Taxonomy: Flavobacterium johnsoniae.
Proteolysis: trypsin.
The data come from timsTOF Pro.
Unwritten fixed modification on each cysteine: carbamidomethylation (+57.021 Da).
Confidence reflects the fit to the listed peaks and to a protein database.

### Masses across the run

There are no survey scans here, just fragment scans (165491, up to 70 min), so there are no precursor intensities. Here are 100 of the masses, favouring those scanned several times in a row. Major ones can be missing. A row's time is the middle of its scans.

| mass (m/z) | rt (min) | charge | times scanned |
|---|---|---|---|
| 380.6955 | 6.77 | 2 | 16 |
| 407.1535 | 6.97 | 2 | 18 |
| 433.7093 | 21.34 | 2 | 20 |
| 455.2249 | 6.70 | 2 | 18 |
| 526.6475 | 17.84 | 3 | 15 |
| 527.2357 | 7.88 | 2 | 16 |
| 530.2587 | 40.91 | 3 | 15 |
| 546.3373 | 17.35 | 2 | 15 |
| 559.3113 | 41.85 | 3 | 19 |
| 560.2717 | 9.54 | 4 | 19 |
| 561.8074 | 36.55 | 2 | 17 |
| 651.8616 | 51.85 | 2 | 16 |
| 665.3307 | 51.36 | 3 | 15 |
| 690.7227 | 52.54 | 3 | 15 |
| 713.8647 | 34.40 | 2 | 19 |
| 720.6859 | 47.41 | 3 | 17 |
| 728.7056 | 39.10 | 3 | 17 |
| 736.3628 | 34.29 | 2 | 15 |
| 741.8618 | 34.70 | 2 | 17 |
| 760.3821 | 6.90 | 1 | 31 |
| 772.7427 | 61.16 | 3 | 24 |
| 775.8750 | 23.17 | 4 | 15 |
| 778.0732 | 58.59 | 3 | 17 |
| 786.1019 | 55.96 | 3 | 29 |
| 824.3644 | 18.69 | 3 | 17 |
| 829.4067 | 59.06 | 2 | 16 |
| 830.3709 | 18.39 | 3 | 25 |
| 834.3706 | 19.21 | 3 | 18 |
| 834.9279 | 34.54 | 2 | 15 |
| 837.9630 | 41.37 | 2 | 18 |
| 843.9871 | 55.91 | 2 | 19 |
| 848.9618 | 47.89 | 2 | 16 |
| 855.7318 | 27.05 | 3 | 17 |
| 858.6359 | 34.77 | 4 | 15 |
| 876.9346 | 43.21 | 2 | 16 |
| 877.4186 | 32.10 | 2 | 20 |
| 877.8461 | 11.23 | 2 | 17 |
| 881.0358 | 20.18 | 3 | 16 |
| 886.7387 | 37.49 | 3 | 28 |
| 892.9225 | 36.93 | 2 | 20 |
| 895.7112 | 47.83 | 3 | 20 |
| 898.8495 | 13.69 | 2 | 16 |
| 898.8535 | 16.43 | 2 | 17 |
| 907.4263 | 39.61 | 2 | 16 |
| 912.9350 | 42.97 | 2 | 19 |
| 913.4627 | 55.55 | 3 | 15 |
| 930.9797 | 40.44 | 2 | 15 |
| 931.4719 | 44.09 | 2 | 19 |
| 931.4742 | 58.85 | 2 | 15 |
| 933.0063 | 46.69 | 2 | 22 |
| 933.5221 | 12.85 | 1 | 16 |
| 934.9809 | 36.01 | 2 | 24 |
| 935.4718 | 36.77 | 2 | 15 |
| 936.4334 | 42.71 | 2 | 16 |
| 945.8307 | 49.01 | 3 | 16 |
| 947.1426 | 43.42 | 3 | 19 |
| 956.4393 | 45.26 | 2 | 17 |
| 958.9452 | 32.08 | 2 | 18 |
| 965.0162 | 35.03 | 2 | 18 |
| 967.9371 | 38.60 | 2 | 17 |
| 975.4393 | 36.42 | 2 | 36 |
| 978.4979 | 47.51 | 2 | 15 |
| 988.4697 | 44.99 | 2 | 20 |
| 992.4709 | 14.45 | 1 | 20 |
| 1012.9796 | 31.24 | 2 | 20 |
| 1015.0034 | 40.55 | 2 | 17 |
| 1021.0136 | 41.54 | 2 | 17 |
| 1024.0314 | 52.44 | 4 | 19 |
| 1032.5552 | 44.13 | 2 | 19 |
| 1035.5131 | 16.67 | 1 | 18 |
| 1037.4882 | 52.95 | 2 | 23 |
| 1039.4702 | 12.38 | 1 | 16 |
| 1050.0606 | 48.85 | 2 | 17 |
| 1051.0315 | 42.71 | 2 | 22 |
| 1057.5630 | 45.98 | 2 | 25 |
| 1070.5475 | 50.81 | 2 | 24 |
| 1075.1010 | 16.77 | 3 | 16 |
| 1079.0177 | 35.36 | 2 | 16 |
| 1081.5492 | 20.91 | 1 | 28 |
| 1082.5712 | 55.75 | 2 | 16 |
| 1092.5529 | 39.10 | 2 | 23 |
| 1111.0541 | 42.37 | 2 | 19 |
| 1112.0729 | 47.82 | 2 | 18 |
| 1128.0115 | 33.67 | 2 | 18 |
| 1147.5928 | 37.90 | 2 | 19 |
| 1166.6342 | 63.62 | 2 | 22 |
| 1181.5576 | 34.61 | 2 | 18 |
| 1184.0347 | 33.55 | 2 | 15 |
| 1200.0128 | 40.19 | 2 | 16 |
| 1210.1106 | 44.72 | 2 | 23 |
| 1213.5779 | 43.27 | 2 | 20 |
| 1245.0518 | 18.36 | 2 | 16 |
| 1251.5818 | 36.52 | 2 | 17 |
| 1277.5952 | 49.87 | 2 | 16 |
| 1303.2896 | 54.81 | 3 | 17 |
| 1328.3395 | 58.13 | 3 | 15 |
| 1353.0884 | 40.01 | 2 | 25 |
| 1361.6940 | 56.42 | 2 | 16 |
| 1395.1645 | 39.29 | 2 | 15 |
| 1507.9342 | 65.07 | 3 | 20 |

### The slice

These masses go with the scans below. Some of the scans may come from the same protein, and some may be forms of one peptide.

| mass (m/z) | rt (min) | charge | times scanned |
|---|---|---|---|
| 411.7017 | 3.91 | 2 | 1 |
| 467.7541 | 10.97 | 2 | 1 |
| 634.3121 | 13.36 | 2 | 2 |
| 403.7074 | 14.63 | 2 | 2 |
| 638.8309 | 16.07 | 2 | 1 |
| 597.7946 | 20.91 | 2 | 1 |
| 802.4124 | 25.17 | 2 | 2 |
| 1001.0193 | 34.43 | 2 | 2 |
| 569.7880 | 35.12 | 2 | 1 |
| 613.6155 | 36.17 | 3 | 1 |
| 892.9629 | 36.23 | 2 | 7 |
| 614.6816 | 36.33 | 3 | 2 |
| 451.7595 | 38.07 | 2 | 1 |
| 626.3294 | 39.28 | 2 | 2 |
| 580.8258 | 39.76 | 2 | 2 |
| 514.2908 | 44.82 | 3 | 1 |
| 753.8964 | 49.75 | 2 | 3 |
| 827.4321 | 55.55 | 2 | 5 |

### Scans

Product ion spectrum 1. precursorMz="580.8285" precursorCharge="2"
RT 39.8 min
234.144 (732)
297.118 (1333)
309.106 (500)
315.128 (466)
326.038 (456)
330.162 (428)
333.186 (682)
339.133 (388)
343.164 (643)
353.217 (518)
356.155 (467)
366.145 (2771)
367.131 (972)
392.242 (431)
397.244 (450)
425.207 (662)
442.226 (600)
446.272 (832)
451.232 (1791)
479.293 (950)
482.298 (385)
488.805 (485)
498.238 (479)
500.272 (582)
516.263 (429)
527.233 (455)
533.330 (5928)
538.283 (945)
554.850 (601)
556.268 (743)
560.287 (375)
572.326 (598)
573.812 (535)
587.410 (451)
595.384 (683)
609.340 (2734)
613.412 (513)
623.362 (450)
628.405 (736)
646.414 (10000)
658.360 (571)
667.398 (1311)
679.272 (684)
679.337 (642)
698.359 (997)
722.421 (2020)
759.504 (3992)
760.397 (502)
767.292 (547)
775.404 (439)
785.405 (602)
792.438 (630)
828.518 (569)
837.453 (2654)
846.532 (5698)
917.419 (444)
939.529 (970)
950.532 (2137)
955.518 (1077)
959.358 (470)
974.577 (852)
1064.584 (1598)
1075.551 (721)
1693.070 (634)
Putative IDs:
#1 EGQSLLSIVSK (99%)
From: Secretion protein HlyD family protein (Fjoh_1354, A5FK85)
Identified fragments: 646.414 [y6] | 533.330 [y5] | 846.532 [y8] | 759.504 [y7] | 297.118 [b3-H2O] | 479.293 [y9-NH3²⁺] | 974.577 [y9] | 628.405 [y6-H2O] | 234.144 [y2] | 572.326 [p-NH3²⁺] | 828.518 [y8-H2O] | 315.128 [b3]

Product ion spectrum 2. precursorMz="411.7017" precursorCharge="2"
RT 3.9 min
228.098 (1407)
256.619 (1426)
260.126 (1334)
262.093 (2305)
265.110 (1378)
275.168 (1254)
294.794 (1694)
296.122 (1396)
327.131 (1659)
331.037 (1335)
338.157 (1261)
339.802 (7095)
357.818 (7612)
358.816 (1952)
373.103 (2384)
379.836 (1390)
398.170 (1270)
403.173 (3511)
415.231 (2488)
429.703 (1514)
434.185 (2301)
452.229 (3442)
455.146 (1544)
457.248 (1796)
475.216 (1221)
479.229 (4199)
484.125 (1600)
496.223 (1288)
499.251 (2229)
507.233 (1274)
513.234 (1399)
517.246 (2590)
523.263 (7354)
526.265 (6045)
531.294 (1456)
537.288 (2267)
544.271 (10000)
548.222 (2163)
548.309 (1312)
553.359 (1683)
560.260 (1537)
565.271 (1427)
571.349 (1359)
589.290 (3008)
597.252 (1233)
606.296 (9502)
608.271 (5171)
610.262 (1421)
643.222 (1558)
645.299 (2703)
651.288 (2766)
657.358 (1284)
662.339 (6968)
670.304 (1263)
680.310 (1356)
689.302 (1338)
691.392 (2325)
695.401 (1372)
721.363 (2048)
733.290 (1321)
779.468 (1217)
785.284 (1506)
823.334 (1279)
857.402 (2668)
Putative IDs:
#1 TLEGM[Oxidation]GAK (90%)
From: Outer membrane transport energization protein ExbD (Fjoh_0492, A5FMP3)
Identified fragments: 544.271 [y6-CH4SO] | 608.271 [y6] | 479.229 [y5] | 415.231 [y5-CH4SO] | 721.363 [y7] | 296.122 [y6-NH3²⁺] | 657.358 [y7-CH4SO] | 275.168 [y3]

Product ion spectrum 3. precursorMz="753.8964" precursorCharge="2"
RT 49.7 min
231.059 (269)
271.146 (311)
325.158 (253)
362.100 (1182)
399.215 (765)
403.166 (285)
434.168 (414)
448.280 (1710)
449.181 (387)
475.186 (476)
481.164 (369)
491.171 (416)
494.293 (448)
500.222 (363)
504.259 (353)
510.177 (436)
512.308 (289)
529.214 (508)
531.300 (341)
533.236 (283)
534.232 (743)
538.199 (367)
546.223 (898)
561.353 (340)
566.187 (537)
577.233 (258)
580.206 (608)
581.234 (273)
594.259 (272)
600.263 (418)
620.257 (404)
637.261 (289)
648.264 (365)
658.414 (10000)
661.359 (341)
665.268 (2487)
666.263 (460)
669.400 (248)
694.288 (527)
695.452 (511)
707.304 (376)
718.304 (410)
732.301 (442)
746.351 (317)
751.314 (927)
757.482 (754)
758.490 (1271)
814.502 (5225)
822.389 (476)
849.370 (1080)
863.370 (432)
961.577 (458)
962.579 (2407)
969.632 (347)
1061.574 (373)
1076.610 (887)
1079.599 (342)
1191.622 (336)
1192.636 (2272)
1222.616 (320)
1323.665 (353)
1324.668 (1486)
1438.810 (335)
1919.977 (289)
Putative IDs:
#1 ALMDDFGVPITSLK (99%)
From: Outer membrane transport energization protein ExbD (Fjoh_0492, A5FMP3)
Identified fragments: 658.414 [y6] | 814.502 [y8] | 448.280 [y4] | 362.100 [internal MDD] | 849.370 [b8] | 546.223 [b5] | 1076.610 [y10] | 757.482 [y7] | 475.186 [internal LMDD] | 961.577 [y9] | 732.301 [b7-H2O] | 561.353 [y5] | 1191.622 [y11] | 512.308 [internal PITSL] | 231.059 [internal DD]

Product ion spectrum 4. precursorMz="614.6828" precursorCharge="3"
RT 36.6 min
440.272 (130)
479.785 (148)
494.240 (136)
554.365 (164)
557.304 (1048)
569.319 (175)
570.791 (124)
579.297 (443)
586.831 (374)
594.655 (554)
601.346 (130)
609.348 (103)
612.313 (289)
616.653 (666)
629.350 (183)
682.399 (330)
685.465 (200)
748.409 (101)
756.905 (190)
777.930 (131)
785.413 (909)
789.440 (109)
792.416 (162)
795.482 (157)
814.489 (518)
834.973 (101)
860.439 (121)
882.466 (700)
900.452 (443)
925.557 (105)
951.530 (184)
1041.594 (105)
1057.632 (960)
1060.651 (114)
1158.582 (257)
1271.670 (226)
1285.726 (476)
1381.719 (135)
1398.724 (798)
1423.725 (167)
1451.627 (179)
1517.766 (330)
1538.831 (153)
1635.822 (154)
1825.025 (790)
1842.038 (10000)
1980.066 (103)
Putative IDs:
#1 RATIDLDDKELQIAIK (90%)
From: Outer membrane transport energization protein ExbD (Fjoh_0492, A5FMP3)
Identified fragments: 1842.038 [p] | 557.304 [b5] | 1057.632 [y9] | 785.413 [b7] | 1398.724 [b12] | 814.489 [y7] | 1285.726 [y11] | 900.452 [b8] | 579.297 [b10²⁺] | 586.831 [y10²⁺] | 685.465 [y6] | 1381.719 [b12-NH3] | 570.791 [b10-NH3²⁺] | 925.557 [y8-NH3] | 748.409 [y13-H2O²⁺] | 834.973 [y15-NH3²⁺]

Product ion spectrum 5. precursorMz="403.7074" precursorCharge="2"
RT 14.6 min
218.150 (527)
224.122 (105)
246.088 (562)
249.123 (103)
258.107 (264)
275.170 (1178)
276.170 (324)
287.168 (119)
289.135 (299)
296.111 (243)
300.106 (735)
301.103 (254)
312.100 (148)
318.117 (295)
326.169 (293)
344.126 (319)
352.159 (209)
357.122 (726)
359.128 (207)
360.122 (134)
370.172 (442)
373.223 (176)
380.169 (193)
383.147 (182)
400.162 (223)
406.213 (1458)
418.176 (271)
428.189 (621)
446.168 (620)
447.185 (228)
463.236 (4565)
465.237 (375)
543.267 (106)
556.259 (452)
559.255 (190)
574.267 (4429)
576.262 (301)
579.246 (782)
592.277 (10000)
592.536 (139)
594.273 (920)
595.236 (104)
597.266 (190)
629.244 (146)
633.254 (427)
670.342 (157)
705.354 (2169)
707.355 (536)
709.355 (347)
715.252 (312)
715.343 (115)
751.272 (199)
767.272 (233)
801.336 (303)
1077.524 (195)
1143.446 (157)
Against scan 2, the neutral mass is about 15.99 Da lighter. The peaks in common include that scan's y3. Moved by the same mass: scan 2's y5 to 463.236, y6 to 592.277.
Putative IDs:
#1 TLEGMGAK (99%)
From: Outer membrane transport energization protein ExbD (Fjoh_0492, A5FMP3)
Identified fragments: 592.277 [y6] | 463.236 [y5] | 574.267 [y6-H2O] | 705.354 [y7] | 406.213 [y4] | 275.170 [y3] | 218.150 [y2] | 326.169 [b3-H2O]

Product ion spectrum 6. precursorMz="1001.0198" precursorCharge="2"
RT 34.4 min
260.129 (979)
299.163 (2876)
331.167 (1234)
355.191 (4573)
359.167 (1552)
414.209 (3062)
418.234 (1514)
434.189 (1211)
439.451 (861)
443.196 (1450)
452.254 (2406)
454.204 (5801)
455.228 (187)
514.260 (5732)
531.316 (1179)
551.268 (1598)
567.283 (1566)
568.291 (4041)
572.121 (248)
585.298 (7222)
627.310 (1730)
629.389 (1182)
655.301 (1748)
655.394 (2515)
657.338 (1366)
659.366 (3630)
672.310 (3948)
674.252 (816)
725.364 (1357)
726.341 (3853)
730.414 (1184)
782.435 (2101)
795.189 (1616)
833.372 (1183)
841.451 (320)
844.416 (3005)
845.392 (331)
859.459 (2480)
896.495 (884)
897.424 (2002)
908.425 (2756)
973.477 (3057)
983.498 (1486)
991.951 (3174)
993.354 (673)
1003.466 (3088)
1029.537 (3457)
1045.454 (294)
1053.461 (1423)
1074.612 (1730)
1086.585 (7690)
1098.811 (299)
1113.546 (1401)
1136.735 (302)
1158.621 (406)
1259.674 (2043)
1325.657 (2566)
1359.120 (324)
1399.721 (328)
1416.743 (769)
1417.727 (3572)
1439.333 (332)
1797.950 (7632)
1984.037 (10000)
Putative IDs:
#1 NAINTASATAINEAQLEAAK (99%)
From: Secretion protein HlyD family protein (Fjoh_1354, A5FK85)
Identified fragments: 1086.585 [y10] | 1797.950 [y18-H2O] | 585.298 [b6] | 514.260 [b5] | 726.341 [b8-NH3] | 659.366 [y6] | 973.477 [y9] | 844.416 [b9] | 1325.657 [b14-NH3] | 859.459 [y8] | 655.301 [b7-NH3] | 567.283 [b6-H2O] | 418.234 [y4] | 725.364 [b8-H2O] | 730.414 [y7] | 531.316 [y5] | 1416.743 [y14] | 1399.721 [y14-NH3] | 841.451 [y8-H2O]

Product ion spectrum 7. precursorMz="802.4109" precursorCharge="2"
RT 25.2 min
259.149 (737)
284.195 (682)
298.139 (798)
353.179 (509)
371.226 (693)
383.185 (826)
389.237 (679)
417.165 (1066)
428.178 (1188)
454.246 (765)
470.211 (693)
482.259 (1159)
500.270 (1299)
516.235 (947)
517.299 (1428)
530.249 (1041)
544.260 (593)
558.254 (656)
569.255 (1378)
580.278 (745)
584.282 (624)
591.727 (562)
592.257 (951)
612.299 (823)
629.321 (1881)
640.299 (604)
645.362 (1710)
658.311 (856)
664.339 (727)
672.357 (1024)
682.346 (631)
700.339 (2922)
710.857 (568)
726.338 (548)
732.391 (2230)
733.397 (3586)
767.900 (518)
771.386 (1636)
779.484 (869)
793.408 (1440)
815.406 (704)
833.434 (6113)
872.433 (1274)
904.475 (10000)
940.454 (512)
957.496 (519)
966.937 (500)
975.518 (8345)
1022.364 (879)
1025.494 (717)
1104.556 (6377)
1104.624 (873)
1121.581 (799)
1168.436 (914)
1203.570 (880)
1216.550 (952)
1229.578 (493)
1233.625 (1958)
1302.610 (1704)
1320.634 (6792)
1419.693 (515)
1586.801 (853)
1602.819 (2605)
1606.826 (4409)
Putative IDs:
#1 ALVSEEAATSQQLEK (99%)
From: Secretion protein HlyD family protein (Fjoh_1354, A5FK85)
Identified fragments: 904.475 [y8] | 975.518 [y9] | 1320.634 [y12] | 1104.556 [y10] | 833.434 [y7] | 700.339 [b7] | 732.391 [y6] | 629.321 [b6] | 645.362 [y5] | 1302.610 [y12-H2O] | 771.386 [b8] | 793.408 [p-H2O²⁺] | 517.299 [y4] | 500.270 [b5] | 872.433 [b9] | 482.259 [b5-H2O] | 672.357 [a7] | 1216.550 [y11-NH3] | 371.226 [b4] | 284.195 [b3] | 389.237 [y3] | 682.346 [b7-H2O] | 544.260 [y10-NH3²⁺] | 957.496 [y9-H2O] | 1419.693 [y13]

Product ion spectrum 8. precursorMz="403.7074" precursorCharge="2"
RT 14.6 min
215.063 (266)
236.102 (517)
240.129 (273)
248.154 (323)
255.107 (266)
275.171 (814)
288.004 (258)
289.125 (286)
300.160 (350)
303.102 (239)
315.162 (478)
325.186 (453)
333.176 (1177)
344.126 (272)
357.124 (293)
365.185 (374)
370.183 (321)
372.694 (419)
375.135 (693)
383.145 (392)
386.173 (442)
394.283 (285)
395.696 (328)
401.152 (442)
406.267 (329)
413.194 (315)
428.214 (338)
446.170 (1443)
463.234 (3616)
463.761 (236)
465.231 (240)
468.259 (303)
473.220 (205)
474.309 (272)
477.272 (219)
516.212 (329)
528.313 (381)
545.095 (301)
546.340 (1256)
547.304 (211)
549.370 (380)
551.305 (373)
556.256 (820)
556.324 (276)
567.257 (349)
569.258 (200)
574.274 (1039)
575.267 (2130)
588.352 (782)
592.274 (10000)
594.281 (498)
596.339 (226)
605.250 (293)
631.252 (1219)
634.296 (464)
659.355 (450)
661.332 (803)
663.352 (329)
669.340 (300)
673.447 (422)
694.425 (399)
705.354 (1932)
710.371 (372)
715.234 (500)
Same precursor as scan 5 and at about the same time. Recurring here: that scan's y3, y5, y6 and y7.
Putative IDs:
#1 TLEGMGAK (95%)
From: Outer membrane transport energization protein ExbD (Fjoh_0492, A5FMP3)
Identified fragments: 592.274 [y6] | 463.234 [y5] | 705.354 [y7] | 574.274 [y6-H2O] | 275.171 [y3] | 375.135 [internal EGMG]

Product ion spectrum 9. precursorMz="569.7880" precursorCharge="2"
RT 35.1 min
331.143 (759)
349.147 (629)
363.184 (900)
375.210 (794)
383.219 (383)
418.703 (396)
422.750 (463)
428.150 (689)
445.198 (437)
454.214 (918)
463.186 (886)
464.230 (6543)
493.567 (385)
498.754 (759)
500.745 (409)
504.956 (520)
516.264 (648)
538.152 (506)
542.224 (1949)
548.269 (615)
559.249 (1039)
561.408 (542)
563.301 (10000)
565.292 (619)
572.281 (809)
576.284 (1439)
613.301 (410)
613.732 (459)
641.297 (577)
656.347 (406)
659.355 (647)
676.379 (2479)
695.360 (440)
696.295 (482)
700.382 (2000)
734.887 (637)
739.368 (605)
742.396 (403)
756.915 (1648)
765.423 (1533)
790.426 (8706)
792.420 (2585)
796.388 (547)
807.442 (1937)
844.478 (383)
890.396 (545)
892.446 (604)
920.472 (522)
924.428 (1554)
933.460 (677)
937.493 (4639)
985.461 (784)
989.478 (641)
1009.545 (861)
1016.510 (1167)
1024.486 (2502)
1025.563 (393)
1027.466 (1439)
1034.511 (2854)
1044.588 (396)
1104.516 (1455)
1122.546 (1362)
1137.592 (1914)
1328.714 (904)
Putative IDs:
#1 NSFNLVTGMR (99%)
From: Outer membrane transport energization protein ExbD (Fjoh_0492, A5FMP3)
Identified fragments: 563.301 [y5] | 790.426 [y7] | 464.230 [y4] | 937.493 [y8] | 676.379 [y6] | 576.284 [b5] | 559.249 [b5-NH3] | 363.184 [y3] | 463.186 [b4] | 331.143 [b3-H2O] | 659.355 [y6-NH3] | 349.147 [b3] | 920.472 [y8-NH3]

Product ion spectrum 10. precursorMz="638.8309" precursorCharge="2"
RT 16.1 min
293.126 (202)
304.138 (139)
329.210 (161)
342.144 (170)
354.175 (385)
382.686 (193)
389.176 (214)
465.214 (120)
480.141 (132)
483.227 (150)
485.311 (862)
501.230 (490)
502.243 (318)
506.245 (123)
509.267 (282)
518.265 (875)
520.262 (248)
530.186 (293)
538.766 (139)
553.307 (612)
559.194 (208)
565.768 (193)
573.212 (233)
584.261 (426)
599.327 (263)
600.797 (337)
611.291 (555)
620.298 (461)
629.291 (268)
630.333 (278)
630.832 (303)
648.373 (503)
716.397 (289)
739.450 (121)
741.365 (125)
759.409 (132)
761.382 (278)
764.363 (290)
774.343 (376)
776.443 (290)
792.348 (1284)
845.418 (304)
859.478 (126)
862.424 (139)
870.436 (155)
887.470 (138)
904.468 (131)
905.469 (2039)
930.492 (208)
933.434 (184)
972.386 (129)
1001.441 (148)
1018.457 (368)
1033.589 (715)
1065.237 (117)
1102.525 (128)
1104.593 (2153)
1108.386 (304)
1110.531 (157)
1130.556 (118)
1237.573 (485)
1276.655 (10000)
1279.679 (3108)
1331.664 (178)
Putative IDs:
#1 GDAKEQYPQIK (99%)
From: Outer membrane transport energization protein ExbD (Fjoh_0492, A5FMP3)
Identified fragments: 1276.655 [p] | 1104.593 [y9] | 905.469 [y7] | 792.348 [b7] | 485.311 [y4] | 648.373 [y5] | 501.230 [b5] | 354.175 [b4-H2O] | 774.343 [b7-H2O] | 764.363 [a7] | 776.443 [y6] | 629.291 [b6] | 565.768 [b10²⁺] | 483.227 [b5-H2O] | 887.470 [y7-H2O] | 759.409 [y6-NH3] | 1130.556 [b10]

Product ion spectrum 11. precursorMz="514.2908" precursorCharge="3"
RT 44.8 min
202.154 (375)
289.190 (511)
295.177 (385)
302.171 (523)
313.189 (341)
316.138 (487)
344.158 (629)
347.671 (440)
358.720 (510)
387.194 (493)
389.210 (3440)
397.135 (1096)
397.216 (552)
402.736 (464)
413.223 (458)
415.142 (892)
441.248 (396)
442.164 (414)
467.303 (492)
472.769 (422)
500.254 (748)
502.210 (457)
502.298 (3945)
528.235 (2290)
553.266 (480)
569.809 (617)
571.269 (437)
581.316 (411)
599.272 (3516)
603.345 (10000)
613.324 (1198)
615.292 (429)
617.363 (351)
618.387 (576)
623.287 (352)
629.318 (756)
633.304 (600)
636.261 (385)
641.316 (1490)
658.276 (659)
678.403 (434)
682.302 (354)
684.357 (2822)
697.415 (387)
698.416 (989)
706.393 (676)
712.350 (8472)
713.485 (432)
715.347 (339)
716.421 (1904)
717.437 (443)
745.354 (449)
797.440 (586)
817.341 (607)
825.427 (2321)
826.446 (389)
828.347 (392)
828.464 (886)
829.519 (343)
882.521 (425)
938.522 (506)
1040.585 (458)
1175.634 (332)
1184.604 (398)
Putative IDs:
#1 LPDSDLAIITIGQGK (99%)
From: Outer membrane transport energization protein ExbD (Fjoh_0492, A5FMP3)
Identified fragments: 603.345 [y6] | 712.350 [b7] | 502.298 [y5] | 389.210 [y4] | 684.357 [a7] | 825.427 [b8] | 528.235 [b5] | 716.421 [y7] | 641.316 [b6] | 698.416 [y7-H2O] | 415.142 [internal PDSD] | 797.440 [a8] | 302.171 [y6²⁺] | 358.720 [y7²⁺] | 938.522 [b9] | 829.519 [y8]

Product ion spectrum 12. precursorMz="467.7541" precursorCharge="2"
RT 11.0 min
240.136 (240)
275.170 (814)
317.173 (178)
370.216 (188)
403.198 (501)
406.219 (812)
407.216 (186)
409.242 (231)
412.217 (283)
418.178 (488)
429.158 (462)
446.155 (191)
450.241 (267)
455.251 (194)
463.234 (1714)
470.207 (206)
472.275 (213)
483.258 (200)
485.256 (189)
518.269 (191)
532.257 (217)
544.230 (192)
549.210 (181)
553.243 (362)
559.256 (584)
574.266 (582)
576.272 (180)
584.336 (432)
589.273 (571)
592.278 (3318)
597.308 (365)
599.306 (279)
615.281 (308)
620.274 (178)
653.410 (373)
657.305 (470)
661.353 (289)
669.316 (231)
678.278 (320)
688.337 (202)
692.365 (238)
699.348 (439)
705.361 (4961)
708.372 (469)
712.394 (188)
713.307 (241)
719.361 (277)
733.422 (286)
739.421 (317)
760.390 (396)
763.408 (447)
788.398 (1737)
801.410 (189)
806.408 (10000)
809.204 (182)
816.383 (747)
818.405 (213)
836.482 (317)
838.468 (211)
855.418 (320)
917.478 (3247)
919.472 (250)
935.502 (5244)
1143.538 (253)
Against scan 5, the neutral mass is about 128.09 Da heavier. Recurring here: that scan's y3, y5, y6 and y7.
Putative IDs:
#1 KTLEGMGAK (99%)
From: Outer membrane transport energization protein ExbD (Fjoh_0492, A5FMP3)
Identified fragments: 806.408 [y8] | 705.361 [y7] | 592.278 [y6] | 788.398 [b8] | 463.234 [y5] | 275.170 [y3] | 574.266 [y6-H2O] | 699.348 [b7-H2O] | 472.275 [b4] | 688.337 [y7-NH3] | 455.251 [b4-NH3]

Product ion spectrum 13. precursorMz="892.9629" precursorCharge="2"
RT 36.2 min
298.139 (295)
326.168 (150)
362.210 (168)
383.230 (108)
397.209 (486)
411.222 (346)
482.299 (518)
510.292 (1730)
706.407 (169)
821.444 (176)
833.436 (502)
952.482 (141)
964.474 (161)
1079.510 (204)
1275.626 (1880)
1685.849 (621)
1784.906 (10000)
Putative IDs:
#1 VPEALPVDMPSSTVQSK (99%)
From: Outer membrane transport energization protein ExbD (Fjoh_0492, A5FMP3)
Identified fragments: 1784.906 [p] | 1275.626 [y12] | 510.292 [b5] | 1685.849 [y16] | 482.299 [a5] | 833.436 [y8] | 397.209 [b4] | 411.222 [internal PEAL] | 298.139 [internal PEA] | 1079.510 [y10] | 821.444 [b8] | 706.407 [b7] | 362.210 [y3] | 964.474 [y9] | 326.168 [b3] | 952.482 [b9]

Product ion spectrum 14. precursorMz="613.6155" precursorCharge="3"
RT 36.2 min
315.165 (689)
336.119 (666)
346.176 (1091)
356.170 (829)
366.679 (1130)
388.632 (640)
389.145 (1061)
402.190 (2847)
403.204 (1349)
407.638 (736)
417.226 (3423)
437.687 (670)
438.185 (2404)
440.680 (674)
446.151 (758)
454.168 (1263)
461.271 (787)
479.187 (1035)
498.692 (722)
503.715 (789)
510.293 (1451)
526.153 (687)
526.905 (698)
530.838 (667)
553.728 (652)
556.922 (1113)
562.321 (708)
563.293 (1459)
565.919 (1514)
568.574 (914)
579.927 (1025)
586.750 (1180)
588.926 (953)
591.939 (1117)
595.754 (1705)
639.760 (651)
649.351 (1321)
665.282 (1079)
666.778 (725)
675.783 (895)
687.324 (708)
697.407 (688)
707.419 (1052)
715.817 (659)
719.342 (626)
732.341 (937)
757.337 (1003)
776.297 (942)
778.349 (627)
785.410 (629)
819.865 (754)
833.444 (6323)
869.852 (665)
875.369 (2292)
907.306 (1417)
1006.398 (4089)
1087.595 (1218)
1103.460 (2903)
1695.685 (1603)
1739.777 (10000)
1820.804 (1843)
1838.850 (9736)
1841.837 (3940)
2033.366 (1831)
Compared with scan 13, this peptide measures about 53.91 Da heavier. Shared peaks include scan 13's b5 and y8. Shifted by that mass: that scan's y16 to 1739.777.
Putative IDs:
#1 VPEALPVDM[Oxidation]PSSTVQSK plus a calcium ion in place of two protons (+37.947 Da), site not determined (80%)
#2 VPEALP[Oxidation]VDMPSSTVQSK + a calcium ion in place of two protons (+37.947 Da) (site open) (10%)
From: Outer membrane transport energization protein ExbD (Fjoh_0492, A5FMP3)
Identified fragments (best match): 1739.777 [y16] | 1838.850 [p] | 833.444 [y8] | 417.226 [y8²⁺] | 1103.460 [b10] | 510.293 [b5] | 649.351 [y6] | 665.282 [y12²⁺] | 757.337 [y14²⁺] | 461.271 [y4] | 562.321 [y5] | 315.165 [internal VQS]

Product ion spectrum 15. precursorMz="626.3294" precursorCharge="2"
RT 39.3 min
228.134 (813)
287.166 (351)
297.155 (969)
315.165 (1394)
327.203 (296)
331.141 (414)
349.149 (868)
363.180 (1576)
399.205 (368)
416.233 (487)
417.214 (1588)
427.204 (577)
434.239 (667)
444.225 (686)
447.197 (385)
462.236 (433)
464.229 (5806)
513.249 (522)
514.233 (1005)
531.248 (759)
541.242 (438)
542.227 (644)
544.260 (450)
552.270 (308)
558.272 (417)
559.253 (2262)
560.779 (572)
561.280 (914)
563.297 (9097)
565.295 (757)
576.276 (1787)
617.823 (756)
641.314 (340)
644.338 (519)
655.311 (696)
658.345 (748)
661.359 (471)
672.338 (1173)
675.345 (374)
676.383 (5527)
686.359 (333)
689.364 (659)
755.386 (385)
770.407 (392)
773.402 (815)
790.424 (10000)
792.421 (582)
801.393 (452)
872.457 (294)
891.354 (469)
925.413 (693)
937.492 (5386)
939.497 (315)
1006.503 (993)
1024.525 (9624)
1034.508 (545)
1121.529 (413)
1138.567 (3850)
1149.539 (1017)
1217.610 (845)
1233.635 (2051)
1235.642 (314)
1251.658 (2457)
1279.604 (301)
Against scan 9, the neutral mass is about 113.08 Da heavier. The peaks in common include that scan's y3, y4, y5, y6, y7 and y8. Shifted by that mass: scan 9's b3 to 462.236 (b4 here), b4 to 576.276 (b5 here), b5 to 689.364 (b6 here).
Putative IDs:
#1 INSFNLVTGMR (99%)
From: Outer membrane transport energization protein ExbD (Fjoh_0492, A5FMP3)
Identified fragments: 790.424 [y7] | 1024.525 [y9] | 563.297 [y5] | 464.229 [y4] | 676.383 [y6] | 937.492 [y8] | 1138.567 [y10] | 1251.658 [p] | 559.253 [b5-NH3] | 576.276 [b5] | 363.180 [y3] | 315.165 [b3] | 672.338 [b6-NH3] | 297.155 [b3-H2O] | 561.280 [y10-NH3²⁺] | 349.149 [internal NSF] | 773.402 [y7-NH3] | 228.134 [b2] | 444.225 [b4-H2O] | 434.239 [a4] | 689.364 [b6] | 560.779 [y10-H2O²⁺] | 462.236 [b4] | 558.272 [b5-H2O] | 331.141 [internal NSF-H2O] | 447.197 [y4-NH3] | 327.203 [internal NLV] | 872.457 [b8-NH3]

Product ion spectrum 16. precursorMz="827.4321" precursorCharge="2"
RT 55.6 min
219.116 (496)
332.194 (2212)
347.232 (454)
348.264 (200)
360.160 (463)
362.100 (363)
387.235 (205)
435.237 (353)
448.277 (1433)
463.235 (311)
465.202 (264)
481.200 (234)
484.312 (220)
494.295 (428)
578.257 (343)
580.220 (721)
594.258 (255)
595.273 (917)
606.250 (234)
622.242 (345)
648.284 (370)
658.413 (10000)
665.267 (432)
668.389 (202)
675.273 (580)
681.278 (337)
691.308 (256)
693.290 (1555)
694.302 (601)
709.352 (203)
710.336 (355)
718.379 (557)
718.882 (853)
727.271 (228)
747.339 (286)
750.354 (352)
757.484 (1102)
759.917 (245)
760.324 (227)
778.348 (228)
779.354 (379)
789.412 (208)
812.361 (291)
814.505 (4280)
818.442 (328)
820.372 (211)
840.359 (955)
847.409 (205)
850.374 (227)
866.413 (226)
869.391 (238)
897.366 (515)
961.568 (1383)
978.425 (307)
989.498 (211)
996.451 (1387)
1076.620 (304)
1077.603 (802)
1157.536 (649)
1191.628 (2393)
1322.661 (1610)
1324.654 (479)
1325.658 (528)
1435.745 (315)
Against scan 3, the neutral mass is about 147.07 Da heavier. Shared peaks include that scan's y4, y6, y7, y8, y9, y10 and y11. Shifted by that mass: scan 3's b5 to 693.290 (b6 here), b8 to 996.451 (b9 here).
Putative IDs:
#1 FALMDDFGVPITSLK (99%)
From: Outer membrane transport energization protein ExbD (Fjoh_0492, A5FMP3)
Identified fragments: 658.413 [y6] | 814.505 [y8] | 1191.628 [y11] | 332.194 [b3] | 1322.661 [y12] | 693.290 [b6] | 448.277 [y4] | 996.451 [b9] | 961.568 [y9] | 757.484 [y7] | 840.359 [b7] | 718.882 [y13²⁺ M+1] | 675.273 [b6-H2O] | 718.379 [y13²⁺] | 897.366 [b8] | 219.116 [b2] | 360.160 [internal LMD] | 347.232 [y3] | 362.100 [internal MDD] | 578.257 [b5] | 818.442 [p-H2O²⁺] | 1435.745 [y13] | 463.235 [b4] | 978.425 [b9-H2O] | 1076.620 [y10] | 812.361 [a7] | 869.391 [a8]

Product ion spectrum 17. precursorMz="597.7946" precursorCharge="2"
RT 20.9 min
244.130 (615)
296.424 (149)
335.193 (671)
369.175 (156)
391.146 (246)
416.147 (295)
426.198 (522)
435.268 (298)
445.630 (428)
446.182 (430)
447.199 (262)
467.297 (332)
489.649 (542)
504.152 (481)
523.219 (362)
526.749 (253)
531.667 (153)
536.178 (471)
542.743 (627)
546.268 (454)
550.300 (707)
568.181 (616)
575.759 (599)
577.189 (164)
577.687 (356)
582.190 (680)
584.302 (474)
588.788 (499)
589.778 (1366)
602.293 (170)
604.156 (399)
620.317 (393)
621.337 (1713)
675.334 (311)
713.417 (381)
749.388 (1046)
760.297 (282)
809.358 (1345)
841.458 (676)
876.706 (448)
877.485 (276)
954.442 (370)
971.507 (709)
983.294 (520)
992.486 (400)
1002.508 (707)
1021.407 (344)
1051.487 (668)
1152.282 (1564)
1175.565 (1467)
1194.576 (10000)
Putative IDs:
#1 DSDKQADFLR (90%)
From: Secretion protein HlyD family protein (Fjoh_1354, A5FK85)
Identified fragments: 621.337 [y5] | 749.388 [y6] | 550.300 [y4] | 588.788 [p-H2O²⁺] | 446.182 [b4] | 435.268 [y3] | 760.297 [b7] | 877.485 [y7]

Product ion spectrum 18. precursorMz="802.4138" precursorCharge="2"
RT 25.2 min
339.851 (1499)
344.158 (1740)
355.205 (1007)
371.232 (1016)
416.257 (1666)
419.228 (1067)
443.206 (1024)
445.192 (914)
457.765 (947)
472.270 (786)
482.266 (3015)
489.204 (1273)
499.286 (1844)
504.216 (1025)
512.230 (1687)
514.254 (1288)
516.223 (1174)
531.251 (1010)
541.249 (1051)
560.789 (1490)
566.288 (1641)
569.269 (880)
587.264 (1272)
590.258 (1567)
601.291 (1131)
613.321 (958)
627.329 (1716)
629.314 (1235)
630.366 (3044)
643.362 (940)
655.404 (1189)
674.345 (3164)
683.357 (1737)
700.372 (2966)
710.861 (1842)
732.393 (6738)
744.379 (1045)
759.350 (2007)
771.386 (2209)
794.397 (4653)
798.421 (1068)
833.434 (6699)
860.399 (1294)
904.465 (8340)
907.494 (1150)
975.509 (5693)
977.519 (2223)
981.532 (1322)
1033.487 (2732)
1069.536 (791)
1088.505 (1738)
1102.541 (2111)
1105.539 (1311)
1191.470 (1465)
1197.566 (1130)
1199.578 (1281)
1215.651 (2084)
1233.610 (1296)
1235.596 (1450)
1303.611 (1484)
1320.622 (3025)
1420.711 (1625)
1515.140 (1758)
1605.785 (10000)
The same precursor as scan 7 and at about the same time. The peaks in common include scan 7's b4, b6, b8, y6, y7, y8, y9 and y12.
Putative IDs:
#1 ALVSEEAATSQQLEK (90%)
From: Secretion protein HlyD family protein (Fjoh_1354, A5FK85)
Identified fragments: 904.465 [y8] | 732.393 [y6] | 833.434 [y7] | 975.509 [y9] | 1320.622 [y12] | 482.266 [b5-H2O] | 771.386 [b8] | 499.286 [y4-H2O] | 344.158 [internal SQQ] | 1303.611 [y12-NH3] | 1233.610 [y11] | 629.314 [b6] | 1197.566 [b12-H2O] | 371.232 [b4] | 445.192 [internal VSEE]

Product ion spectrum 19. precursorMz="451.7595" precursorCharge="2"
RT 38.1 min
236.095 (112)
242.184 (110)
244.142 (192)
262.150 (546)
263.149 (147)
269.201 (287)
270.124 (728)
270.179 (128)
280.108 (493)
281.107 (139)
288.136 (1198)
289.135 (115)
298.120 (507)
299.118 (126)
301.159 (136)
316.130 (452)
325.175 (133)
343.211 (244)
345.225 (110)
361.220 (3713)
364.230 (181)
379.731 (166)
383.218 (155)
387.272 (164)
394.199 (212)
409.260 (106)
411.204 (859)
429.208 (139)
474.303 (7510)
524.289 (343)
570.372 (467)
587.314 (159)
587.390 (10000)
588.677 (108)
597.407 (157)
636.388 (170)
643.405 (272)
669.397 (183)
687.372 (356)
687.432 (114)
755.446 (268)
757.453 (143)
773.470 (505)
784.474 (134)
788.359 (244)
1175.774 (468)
Putative IDs:
#1 EWLLVSR (99%)
From: Outer membrane transport energization protein ExbD (Fjoh_0492, A5FMP3)
Identified fragments: 587.390 [y5] | 474.303 [y4] | 361.220 [y3] | 288.136 [a2] | 411.204 [b3-H2O] | 262.150 [y2] | 298.120 [b2-H2O] | 773.470 [y6] | 570.372 [y5-NH3] | 316.130 [b2] | 524.289 [b4-H2O] | 755.446 [y6-H2O] | 343.211 [y3-H2O] | 244.142 [y2-H2O] | 429.208 [b3]

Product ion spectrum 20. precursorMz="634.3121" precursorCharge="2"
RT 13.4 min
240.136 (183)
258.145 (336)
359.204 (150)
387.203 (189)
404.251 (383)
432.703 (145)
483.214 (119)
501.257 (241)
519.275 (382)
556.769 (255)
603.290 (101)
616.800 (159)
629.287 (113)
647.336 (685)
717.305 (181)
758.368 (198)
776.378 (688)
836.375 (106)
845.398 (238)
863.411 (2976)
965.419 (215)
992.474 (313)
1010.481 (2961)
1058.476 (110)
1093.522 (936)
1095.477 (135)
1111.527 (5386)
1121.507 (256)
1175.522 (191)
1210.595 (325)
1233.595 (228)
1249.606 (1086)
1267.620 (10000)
Putative IDs:
#1 GVTFSEQDKEK (99%)
From: Outer membrane transport energization protein ExbD (Fjoh_0492, A5FMP3)
Identified fragments: 1267.620 [p] | 1111.527 [y9] | 863.411 [y7] | 1010.481 [y8] | 1093.522 [y9-H2O] | 776.378 [y6] | 647.336 [y5] | 404.251 [y3] | 519.275 [y4] | 258.145 [b3] | 1210.595 [y10] | 992.474 [b9] | 1121.507 [b10] | 845.398 [y7-H2O] | 758.368 [y6-H2O] | 387.203 [b4-H2O] | 240.136 [b3-H2O]

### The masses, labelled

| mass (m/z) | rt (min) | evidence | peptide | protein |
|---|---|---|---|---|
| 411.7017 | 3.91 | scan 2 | TLEGM[Oxidation]GAK | Outer membrane transport energization protein ExbD (A5FMP3) |
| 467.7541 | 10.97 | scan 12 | KTLEGMGAK | Outer membrane transport energization protein ExbD (A5FMP3) |
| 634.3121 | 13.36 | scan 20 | GVTFSEQDKEK | Outer membrane transport energization protein ExbD (A5FMP3) |
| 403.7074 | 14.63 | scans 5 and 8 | TLEGMGAK | Outer membrane transport energization protein ExbD (A5FMP3) |
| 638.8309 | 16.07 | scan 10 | GDAKEQYPQIK | Outer membrane transport energization protein ExbD (A5FMP3) |
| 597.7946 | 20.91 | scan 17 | DSDKQADFLR | Secretion protein HlyD family protein (A5FK85) |
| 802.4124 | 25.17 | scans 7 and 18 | ALVSEEAATSQQLEK | Secretion protein HlyD family protein (A5FK85) |
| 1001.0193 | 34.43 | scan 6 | NAINTASATAINEAQLEAAK | Secretion protein HlyD family protein (A5FK85) |
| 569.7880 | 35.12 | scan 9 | NSFNLVTGMR | Outer membrane transport energization protein ExbD (A5FMP3) |
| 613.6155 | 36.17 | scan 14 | VPEALPVDM[Oxidation]PSSTVQSK and a calcium ion in place of two protons (+37.947 Da), position not fixed by the fragments (site uncertain) | Outer membrane transport energization protein ExbD (A5FMP3) |
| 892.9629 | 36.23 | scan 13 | VPEALPVDMPSSTVQSK | Outer membrane transport energization protein ExbD (A5FMP3) |
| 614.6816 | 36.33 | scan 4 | RATIDLDDKELQIAIK | Outer membrane transport energization protein ExbD (A5FMP3) |
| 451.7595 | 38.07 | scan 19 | EWLLVSR | Outer membrane transport energization protein ExbD (A5FMP3) |
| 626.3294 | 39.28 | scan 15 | INSFNLVTGMR | Outer membrane transport energization protein ExbD (A5FMP3) |
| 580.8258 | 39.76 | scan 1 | EGQSLLSIVSK | Secretion protein HlyD family protein (A5FK85) |
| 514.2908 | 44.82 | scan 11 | LPDSDLAIITIGQGK | Outer membrane transport energization protein ExbD (A5FMP3) |
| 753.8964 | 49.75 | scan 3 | ALMDDFGVPITSLK | Outer membrane transport energization protein ExbD (A5FMP3) |
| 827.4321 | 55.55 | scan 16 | FALMDDFGVPITSLK | Outer membrane transport energization protein ExbD (A5FMP3) |

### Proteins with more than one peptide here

- Scans 1, 6, 7, 17 and 18: 4 peptides of Secretion protein HlyD family protein (Fjoh_1354, A5FK85). These scans cover residues 115-134, 149-163, 243-253 and 329-338 of its 349 residues.
- Scans 2, 3, 4, 5, 8, 9, 10, 11, 12, 13, 14, 15, 16, 19 and 20: 12 peptides of Outer membrane transport energization protein ExbD (Fjoh_0492, A5FMP3). These scans cover residues 37-68, 86-94, 96-121, 150-183 and 194-204 of its 208 residues.